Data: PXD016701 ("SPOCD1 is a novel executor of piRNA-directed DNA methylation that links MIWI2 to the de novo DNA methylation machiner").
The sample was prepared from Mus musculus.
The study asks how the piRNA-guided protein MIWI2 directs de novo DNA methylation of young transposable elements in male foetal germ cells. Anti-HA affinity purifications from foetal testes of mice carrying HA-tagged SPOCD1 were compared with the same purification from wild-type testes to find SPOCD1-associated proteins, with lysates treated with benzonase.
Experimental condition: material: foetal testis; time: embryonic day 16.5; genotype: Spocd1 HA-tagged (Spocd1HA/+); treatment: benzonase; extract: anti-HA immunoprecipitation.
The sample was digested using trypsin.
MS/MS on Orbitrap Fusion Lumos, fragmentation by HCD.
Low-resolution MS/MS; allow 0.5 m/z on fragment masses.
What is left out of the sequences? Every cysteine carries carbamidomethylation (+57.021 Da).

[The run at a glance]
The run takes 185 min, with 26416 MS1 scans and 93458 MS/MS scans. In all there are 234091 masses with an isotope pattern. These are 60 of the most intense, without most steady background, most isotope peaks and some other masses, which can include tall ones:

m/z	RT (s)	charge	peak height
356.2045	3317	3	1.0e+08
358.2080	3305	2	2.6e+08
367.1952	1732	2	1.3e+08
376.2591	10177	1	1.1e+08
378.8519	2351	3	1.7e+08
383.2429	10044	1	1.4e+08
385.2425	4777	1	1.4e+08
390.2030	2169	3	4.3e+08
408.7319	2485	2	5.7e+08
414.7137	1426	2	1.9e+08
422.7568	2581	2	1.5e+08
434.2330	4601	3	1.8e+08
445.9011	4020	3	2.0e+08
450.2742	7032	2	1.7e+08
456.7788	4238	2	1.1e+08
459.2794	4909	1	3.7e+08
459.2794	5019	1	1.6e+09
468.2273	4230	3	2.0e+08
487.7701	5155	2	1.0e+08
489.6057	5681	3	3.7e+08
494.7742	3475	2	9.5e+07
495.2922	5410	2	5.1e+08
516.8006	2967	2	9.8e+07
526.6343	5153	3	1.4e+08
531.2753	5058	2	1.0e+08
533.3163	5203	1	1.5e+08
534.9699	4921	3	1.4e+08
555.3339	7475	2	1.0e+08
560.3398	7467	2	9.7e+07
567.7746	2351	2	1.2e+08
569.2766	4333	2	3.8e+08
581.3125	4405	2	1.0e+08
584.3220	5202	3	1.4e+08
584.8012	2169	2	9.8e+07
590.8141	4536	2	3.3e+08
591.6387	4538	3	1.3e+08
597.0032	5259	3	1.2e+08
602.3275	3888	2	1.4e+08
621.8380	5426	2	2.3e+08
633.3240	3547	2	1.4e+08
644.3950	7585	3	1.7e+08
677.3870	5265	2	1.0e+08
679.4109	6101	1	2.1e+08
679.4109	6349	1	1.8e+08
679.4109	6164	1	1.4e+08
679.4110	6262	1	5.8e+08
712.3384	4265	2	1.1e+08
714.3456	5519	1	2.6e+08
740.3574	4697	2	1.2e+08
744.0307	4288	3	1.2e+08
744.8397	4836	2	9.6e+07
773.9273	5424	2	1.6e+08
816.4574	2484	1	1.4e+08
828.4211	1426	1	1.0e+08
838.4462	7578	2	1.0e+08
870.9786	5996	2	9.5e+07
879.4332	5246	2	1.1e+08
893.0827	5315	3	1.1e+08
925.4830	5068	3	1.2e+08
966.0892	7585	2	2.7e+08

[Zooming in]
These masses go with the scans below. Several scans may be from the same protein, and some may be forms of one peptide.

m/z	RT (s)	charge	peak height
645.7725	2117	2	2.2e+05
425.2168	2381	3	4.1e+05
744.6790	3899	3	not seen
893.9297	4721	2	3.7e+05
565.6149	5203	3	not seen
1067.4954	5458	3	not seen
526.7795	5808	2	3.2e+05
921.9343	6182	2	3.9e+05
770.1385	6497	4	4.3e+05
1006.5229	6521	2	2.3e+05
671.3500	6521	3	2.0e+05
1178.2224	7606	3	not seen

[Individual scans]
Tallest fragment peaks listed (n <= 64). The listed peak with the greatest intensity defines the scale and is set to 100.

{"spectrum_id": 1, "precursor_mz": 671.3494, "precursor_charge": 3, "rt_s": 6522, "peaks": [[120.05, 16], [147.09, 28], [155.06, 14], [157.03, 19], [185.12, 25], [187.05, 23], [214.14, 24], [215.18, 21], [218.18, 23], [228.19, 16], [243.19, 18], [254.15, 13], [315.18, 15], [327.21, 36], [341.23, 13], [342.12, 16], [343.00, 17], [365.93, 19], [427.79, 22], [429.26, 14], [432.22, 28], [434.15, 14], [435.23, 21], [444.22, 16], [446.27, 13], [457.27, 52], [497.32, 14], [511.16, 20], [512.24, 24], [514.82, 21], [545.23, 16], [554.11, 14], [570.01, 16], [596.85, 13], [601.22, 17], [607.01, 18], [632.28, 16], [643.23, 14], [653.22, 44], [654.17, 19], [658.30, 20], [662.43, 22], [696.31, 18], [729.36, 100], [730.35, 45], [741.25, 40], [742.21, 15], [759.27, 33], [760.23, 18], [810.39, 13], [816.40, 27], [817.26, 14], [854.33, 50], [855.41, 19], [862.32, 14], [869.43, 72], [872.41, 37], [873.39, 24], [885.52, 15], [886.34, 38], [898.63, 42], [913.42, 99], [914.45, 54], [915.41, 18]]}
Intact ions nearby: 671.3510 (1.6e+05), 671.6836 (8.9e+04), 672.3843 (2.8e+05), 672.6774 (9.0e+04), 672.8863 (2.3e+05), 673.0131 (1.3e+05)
Candidates:
- GPCTLETLINPSPSIVDAK (prob. 99%)
Peaks accounted for: [(147.09, "y1"), (155.06, "b2"), (218.18, "y2"), (315.18, "b3 or y3-18"), (432.22, "y4"), (457.27, "y9(2+)"), (511.16, "b5-18"), (545.23, "y5"), (632.28, "y6"), (658.30, "b6"), (729.36, "y7"), (730.35, "y7 iso1"), (741.25, "b7-18"), (742.21, "b7-18 iso1"), (759.27, "b7"), (760.23, "b7 iso1"), (816.40, "y8"), (817.26, "y8 iso1"), (854.33, "b8-18"), (855.41, "b8-18 iso1"), (872.41, "b8"), (873.39, "b8 iso1"), (913.42, "y9"), (914.45, "y9 iso1")]

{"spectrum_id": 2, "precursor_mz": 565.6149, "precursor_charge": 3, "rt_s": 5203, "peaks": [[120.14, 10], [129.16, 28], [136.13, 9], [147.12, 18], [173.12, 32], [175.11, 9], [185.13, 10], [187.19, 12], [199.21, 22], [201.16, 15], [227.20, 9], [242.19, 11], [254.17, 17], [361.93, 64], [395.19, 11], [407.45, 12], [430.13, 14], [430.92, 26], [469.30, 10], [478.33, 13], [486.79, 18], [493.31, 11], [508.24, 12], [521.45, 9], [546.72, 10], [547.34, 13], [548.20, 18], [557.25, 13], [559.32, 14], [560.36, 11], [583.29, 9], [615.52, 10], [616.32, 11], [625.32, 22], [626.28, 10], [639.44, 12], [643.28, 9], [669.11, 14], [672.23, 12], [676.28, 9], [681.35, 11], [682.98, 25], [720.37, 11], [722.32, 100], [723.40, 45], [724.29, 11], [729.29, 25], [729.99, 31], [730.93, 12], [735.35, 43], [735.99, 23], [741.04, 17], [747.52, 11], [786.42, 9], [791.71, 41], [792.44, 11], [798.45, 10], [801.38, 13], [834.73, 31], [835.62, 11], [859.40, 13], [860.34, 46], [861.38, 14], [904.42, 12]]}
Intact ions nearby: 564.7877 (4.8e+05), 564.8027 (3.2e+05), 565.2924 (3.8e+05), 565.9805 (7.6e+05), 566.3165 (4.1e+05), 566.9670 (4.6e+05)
Candidates:
- GGSESGKPCIPGVFFR (prob. 99%)
Peaks accounted for: [(120.14, "imm F"), (175.11, "y1"), (361.93, "y6(2+)"), (430.92, "b9(2+)"), (469.30, "y3"), (546.72, "y9(2+) or y15(3+)"), (625.32, "y5"), (626.28, "y5 iso1"), (639.44, "y11(2+)"), (682.98, "y12(2+)"), (722.32, "y6"), (723.40, "y6 iso1"), (747.52, "y13(2+)"), (860.34, "b9"), (861.38, "b9 iso1")]

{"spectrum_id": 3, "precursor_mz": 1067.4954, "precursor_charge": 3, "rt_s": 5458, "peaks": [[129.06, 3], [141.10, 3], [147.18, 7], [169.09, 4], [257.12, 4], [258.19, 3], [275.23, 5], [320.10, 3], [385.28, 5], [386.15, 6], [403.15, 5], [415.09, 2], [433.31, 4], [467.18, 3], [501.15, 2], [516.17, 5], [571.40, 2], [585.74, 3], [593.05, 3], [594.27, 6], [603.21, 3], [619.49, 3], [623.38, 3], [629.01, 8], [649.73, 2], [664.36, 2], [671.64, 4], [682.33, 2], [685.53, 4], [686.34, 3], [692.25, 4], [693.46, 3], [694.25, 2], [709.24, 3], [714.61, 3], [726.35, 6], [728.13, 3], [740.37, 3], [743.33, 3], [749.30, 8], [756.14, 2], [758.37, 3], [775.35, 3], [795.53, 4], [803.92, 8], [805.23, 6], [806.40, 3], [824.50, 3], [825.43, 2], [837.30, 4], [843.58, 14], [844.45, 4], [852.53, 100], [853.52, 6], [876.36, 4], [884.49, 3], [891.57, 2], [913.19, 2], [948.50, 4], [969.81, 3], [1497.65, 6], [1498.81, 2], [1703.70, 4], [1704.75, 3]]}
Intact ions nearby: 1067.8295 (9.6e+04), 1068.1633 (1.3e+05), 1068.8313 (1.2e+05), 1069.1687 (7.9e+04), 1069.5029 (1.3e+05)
Candidates:
- APYTLDTLHEDLQPPGTNCESEESIQQK (prob. 99%)
Peaks accounted for: [(141.10, "a2"), (147.18, "y1"), (169.09, "b2"), (257.12, "y2-18"), (275.23, "y2"), (385.28, "y3-18"), (386.15, "y3-17"), (403.15, "y3"), (415.09, "b4-18"), (433.31, "b4"), (516.17, "y4"), (571.40, "b10(2+)"), (603.21, "y5"), (629.01, "b11(2+)"), (685.53, "b12(2+)"), (749.30, "b13(2+)"), (803.92, "y14(2+)"), (843.58, "y15-18(2+) or y7-18"), (852.53, "y15(2+)"), (948.50, "y8"), (1497.65, "b13"), (1498.81, "b13 iso1"), (1703.70, "y15"), (1704.75, "y15 iso1")]

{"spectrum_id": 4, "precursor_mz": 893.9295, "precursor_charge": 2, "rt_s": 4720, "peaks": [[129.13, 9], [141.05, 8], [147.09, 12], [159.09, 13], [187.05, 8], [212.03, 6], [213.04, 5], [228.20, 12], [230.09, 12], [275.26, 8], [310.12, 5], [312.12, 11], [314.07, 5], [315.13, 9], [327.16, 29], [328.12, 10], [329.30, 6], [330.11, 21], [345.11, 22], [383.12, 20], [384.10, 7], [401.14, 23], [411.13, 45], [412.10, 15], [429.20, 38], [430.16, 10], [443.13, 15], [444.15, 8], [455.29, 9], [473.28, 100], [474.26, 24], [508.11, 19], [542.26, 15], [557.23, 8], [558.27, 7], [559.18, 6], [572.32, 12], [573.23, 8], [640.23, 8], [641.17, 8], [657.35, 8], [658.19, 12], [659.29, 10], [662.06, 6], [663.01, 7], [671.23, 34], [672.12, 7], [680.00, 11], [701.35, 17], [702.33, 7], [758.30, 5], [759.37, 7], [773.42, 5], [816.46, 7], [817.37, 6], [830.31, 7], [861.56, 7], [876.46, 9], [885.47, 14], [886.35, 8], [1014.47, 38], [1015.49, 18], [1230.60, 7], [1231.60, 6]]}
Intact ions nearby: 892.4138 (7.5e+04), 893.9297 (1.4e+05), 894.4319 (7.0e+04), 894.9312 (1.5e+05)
Candidates: unidentified

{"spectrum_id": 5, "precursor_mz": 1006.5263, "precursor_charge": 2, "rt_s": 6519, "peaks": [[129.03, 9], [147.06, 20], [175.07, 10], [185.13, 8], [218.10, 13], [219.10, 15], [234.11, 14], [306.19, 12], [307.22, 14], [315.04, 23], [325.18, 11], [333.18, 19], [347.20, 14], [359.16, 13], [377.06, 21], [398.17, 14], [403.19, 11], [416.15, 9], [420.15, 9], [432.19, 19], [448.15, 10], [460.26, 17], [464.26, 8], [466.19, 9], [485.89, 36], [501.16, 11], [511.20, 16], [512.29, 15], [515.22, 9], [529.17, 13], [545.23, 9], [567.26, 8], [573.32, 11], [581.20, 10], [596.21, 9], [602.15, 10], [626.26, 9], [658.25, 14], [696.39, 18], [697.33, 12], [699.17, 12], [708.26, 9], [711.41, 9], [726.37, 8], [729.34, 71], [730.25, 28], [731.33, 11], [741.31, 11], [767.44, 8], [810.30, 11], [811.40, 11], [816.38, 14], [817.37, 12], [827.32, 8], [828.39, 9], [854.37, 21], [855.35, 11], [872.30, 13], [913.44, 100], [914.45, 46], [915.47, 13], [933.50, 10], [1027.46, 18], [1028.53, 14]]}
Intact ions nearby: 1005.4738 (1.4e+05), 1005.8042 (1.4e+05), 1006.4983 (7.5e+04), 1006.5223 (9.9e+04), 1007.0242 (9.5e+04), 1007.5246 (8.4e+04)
The same neutral mass as scan 1, at another charge and at about the same time. The peaks in common include that scan's b8, y1, y2, y4, y5, y7, y8 and y9.
Candidates:
- GPCTLETLINPSPSIVDAK (prob. 99%)
Peaks accounted for: [(129.03, "y1-18"), (147.06, "y1"), (218.10, "y2"), (315.04, "b3"), (333.18, "y3"), (398.17, "b4-18"), (416.15, "b4"), (432.19, "y4"), (501.16, "a5"), (511.20, "b5-18"), (529.17, "b5"), (545.23, "y5"), (658.25, "b6"), (729.34, "y7"), (730.25, "y7 iso1"), (741.31, "b7-18"), (816.38, "y8"), (854.37, "b8-18"), (855.35, "b8-18 iso1"), (872.30, "b8"), (913.44, "y9"), (914.45, "y9 iso1"), (1027.46, "y10"), (1028.53, "y10 iso1")]

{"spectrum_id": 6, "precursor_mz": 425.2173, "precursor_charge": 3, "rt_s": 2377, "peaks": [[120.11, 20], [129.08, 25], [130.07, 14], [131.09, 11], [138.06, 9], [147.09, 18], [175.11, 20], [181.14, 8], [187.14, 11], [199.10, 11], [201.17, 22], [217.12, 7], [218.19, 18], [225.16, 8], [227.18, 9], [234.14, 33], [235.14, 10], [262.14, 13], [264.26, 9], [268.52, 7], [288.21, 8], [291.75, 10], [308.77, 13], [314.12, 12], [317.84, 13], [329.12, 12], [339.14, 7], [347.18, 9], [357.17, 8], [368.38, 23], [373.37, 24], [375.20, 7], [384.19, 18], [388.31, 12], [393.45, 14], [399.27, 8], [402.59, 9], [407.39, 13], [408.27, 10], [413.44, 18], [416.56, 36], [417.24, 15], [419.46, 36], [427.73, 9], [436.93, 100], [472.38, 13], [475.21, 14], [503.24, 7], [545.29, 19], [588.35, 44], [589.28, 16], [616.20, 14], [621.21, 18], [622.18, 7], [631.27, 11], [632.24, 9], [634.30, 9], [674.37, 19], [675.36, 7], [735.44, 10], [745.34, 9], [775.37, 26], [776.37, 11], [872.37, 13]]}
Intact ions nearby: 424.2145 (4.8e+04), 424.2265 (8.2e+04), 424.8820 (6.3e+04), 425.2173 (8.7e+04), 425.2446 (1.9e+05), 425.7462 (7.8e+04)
Candidates:
- QDSAPTEEKLR (prob. 99%)
Peaks accounted for: [(175.11, "y1"), (288.21, "y2"), (291.75, "b6-18(2+) or y7(3+)"), (314.12, "b3-17"), (384.19, "b4-18"), (388.31, "y6(2+)"), (399.27, "y3-17"), (419.46, "prec-18(3+)"), (436.93, "y7(2+)"), (472.38, "y8(2+)"), (545.29, "y4"), (674.37, "y5"), (675.36, "y5 iso1"), (775.37, "y6"), (776.37, "y6 iso1")]

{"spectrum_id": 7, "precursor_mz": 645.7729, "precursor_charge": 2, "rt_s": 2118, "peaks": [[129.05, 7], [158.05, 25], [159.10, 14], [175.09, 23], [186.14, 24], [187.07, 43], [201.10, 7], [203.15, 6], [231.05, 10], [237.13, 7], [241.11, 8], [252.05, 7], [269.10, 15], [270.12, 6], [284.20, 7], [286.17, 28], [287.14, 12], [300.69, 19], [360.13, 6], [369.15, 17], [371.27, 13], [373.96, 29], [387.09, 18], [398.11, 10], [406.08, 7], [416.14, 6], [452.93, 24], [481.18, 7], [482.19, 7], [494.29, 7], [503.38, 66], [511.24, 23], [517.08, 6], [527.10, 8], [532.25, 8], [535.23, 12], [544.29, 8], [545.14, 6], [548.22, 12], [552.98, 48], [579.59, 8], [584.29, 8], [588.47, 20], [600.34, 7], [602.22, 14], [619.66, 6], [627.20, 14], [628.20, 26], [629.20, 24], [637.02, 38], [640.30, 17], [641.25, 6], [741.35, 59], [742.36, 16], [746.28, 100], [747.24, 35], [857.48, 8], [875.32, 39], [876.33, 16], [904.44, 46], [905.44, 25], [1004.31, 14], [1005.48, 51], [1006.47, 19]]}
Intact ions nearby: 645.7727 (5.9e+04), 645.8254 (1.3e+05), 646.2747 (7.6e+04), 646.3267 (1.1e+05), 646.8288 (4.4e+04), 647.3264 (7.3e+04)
Candidates:
- NATEEPNECAR (prob. 99%)
Peaks accounted for: [(158.05, "a2 or y1-17"), (175.09, "y1"), (186.14, "b2"), (269.10, "b3-18"), (373.96, "y6(2+)"), (398.11, "b4-18"), (406.08, "y3"), (416.14, "b4"), (527.10, "b5-18"), (535.23, "y4"), (552.98, "y9(2+)"), (637.02, "prec-18(2+)"), (746.28, "y6"), (747.24, "y6 iso1"), (875.32, "y7"), (876.33, "y7 iso1"), (1004.31, "y8")]

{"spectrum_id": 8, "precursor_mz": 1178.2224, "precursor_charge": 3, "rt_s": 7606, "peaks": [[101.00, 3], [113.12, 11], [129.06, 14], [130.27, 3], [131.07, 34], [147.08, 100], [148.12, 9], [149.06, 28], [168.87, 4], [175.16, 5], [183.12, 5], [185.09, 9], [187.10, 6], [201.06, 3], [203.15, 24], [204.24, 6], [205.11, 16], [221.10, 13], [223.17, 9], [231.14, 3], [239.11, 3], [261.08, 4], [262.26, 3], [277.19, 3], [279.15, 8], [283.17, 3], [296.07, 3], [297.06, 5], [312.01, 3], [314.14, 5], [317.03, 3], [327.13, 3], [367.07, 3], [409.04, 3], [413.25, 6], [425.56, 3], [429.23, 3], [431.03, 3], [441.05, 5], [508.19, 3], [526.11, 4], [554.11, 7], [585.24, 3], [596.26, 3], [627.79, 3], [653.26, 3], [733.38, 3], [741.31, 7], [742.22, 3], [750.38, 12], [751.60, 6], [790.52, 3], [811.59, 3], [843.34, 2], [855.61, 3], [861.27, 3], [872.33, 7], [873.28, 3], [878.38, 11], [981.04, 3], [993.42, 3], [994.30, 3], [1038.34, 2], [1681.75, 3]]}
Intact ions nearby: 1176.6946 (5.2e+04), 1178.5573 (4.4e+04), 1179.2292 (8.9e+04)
Candidates:
- LPGQTEDPAELMLDNYDTM(ox)YLLDQPVIEHR (prob. 70%)
- LPGQTEDPAELM(ox)LDNYDTMYLLDQPVIEHR (prob. 15%)
The peaks do not settle the modification site.
Peaks accounted for, assuming the first: [(175.16, "y1"), (183.12, "a2"), (221.10, "y3(2+)"), (312.01, "y2"), (327.13, "y5(2+)"), (441.05, "y3"), (653.26, "y5"), (733.38, "y6-17"), (741.31, "b7"), (742.22, "b7 iso1"), (750.38, "y6"), (878.38, "y7"), (1038.34, "b10")]

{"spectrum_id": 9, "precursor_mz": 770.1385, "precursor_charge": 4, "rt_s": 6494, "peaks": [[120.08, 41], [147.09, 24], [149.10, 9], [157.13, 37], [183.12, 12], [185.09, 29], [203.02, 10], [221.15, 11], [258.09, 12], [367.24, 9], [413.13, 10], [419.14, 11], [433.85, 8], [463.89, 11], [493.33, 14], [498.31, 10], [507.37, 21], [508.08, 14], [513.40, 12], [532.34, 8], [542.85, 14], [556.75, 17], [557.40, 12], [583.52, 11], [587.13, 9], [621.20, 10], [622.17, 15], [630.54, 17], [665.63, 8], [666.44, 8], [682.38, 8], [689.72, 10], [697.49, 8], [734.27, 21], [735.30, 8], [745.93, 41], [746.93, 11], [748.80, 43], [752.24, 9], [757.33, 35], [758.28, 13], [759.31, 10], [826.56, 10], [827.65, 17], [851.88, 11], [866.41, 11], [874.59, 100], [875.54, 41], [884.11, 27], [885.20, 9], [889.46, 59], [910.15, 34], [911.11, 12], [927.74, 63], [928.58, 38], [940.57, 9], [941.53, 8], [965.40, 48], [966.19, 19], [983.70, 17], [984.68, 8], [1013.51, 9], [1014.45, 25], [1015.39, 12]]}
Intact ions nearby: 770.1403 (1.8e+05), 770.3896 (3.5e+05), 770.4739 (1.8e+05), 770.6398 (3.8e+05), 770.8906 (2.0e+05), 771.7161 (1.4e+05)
Candidates:
- SPLDLRPSFVFAPCPHELPCPQLNASK (prob. 99%)
Peaks accounted for: [(120.08, "imm F"), (147.09, "y1"), (157.13, "a2"), (185.09, "b2"), (413.13, "b4"), (419.14, "y4"), (433.85, "b8(2+)"), (507.37, "b9(2+)"), (532.34, "y5"), (556.75, "b10(2+)"), (583.52, "y15(3+)"), (630.54, "b11(2+)"), (665.63, "b12(2+)"), (682.38, "b6"), (697.49, "y12(2+)"), (745.93, "y13(2+)"), (757.33, "y7"), (758.28, "y7 iso1"), (866.41, "b8"), (874.59, "y15(2+)"), (889.46, "y23(3+)"), (910.15, "y16(2+)"), (927.74, "y24(3+)"), (965.40, "y25(3+)"), (983.70, "y17(2+)"), (1013.51, "b9"), (1014.45, "y9"), (1015.39, "y9 iso1")]

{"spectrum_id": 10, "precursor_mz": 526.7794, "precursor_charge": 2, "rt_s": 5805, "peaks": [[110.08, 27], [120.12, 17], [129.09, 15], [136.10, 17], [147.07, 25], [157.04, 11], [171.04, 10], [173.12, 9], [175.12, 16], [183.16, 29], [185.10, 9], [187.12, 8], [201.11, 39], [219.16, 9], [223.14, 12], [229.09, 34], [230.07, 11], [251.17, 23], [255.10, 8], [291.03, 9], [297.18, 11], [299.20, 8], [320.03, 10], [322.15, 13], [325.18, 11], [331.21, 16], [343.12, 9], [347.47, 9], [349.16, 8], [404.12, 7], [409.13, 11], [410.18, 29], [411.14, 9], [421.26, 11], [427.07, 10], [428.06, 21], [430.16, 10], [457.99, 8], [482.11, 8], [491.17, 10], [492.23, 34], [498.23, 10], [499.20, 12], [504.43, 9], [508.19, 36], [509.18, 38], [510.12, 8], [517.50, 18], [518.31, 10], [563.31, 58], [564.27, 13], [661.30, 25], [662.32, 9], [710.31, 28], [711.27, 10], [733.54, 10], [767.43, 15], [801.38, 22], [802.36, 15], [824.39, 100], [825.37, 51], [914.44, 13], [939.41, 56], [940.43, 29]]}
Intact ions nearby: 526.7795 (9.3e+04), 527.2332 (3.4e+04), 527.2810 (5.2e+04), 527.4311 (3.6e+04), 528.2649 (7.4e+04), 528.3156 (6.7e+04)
Candidates:
- LDGGFAAVFR (prob. 99%)
Peaks accounted for: [(120.12, "imm F"), (157.04, "y1-18"), (175.12, "y1"), (201.11, "a2"), (229.09, "b2"), (322.15, "y2"), (325.18, "b4-18"), (343.12, "b4"), (404.12, "y3-17"), (421.26, "y3"), (492.23, "y4"), (563.31, "y5"), (564.27, "y5 iso1"), (710.31, "y6"), (711.27, "y6 iso1"), (767.43, "y7"), (824.39, "y8"), (825.37, "y8 iso1"), (939.41, "y9"), (940.43, "y9 iso1")]

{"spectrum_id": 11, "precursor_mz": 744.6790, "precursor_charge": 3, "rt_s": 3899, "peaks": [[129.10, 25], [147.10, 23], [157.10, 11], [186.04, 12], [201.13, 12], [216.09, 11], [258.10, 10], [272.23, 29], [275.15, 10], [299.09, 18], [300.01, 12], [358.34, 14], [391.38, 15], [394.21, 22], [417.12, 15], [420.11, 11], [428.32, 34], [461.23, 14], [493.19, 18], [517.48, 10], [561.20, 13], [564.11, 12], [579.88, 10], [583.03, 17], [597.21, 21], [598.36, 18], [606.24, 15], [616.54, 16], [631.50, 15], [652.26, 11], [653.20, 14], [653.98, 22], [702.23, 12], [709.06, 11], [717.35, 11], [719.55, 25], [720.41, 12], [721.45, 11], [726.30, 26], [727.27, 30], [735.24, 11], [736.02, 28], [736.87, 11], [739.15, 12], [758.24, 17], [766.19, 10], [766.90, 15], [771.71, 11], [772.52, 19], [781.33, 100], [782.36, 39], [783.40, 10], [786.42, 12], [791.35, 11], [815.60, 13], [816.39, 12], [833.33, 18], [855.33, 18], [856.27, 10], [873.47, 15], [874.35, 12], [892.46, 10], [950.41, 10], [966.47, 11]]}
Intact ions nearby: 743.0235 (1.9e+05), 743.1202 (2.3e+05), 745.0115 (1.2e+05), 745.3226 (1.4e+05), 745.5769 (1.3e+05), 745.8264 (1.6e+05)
Candidates:
- CNSDSSVTVTSQGQPSPVEPR (prob. 90%)
Peaks accounted for: [(272.23, "y2"), (275.15, "b2"), (564.11, "b5"), (597.21, "y5"), (726.30, "b14(2+)"), (781.33, "y7"), (782.36, "y7 iso1"), (791.35, "y15(2+)"), (833.33, "b8-18"), (950.41, "b9"), (966.47, "y9")]

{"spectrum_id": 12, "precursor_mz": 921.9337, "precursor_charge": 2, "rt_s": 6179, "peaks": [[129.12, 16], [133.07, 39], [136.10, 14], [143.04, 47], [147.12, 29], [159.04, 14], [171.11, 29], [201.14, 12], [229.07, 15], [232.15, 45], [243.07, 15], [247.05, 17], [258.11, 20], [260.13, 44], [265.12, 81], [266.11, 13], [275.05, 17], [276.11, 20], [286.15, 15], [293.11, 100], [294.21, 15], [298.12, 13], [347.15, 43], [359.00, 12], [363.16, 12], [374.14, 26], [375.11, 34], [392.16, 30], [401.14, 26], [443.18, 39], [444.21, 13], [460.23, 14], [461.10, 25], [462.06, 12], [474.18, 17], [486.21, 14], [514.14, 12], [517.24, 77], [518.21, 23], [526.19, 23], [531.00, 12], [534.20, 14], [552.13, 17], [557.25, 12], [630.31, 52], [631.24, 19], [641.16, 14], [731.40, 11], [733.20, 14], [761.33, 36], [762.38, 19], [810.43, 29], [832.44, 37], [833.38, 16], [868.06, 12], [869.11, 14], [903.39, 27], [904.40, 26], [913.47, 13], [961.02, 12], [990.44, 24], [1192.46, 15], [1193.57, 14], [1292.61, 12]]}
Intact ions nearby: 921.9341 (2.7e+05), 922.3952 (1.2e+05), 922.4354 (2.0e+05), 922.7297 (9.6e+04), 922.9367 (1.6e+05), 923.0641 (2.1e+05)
Candidates:
- EYVCVDSSAAMLGLAEK (prob. 99%)
Peaks accounted for: [(129.12, "y1-18"), (136.10, "imm Y"), (147.12, "y1"), (258.11, "y2-18"), (265.12, "a2"), (275.05, "b2-18"), (276.11, "y2"), (293.11, "b2"), (347.15, "y3"), (374.14, "b3-18"), (392.16, "b3"), (443.18, "y4-17 or y9-18(2+)"), (460.23, "y4"), (517.24, "y5"), (518.21, "y5 iso1"), (534.20, "b4-18"), (552.13, "b4"), (630.31, "y6"), (631.24, "y6 iso1"), (761.33, "y7"), (762.38, "y7 iso1"), (832.44, "y8"), (833.38, "y8 iso1"), (903.39, "y9"), (990.44, "y10"), (1192.46, "y12"), (1193.57, "y12 iso1")]

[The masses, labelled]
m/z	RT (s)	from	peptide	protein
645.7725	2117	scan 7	NATEEPNECAR	Ralgapa2
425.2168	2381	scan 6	QDSAPTEEKLR	Mettl17
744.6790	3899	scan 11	CNSDSSVTVTSQGQPSPVEPR	Ralgapa2
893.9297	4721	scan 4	unknown	-
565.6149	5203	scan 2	GGSESGKPCIPGVFFR	Mettl17
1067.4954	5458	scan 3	APYTLDTLHEDLQPPGTNCESEESIQQK	Las1l
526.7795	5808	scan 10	LDGGFAAVFR	Mettl17
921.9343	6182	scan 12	EYVCVDSSAAMLGLAEK	Mettl17
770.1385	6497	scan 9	SPLDLRPSFVFAPCPHELPCPQLNASK	Mettl17
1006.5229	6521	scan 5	GPCTLETLINPSPSIVDAK	Ralgapa2
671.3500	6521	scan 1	GPCTLETLINPSPSIVDAK	Ralgapa2
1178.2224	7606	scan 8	LPGQTEDPAELMLDNYDTM(ox)YLLDQPVIEHR (site uncertain)	Las1l

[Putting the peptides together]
- Scans 1, 5, 7 and 11: 3 peptides of Ral GTPase-activating protein subunit alpha-2 (Ralgapa2, A3KGS3). These scans cover residues 167-185, 1147-1157 and 1577-1597 of its 1872 residues.
- Scans 2, 6, 9, 10 and 12: 5 peptides of Ribosome assembly protein METTL17, mitochondrial (Mettl17, Q3U2U7). These scans cover residues 122-132, 164-173, 214-230, 234-249 and 321-347 of its 461 residues.
- Scans 3 and 8: 2 peptides of Ribosomal biogenesis protein LAS1L (Las1l, A2BE28). These scans cover residues 514-541 and 696-725 of its 776 residues.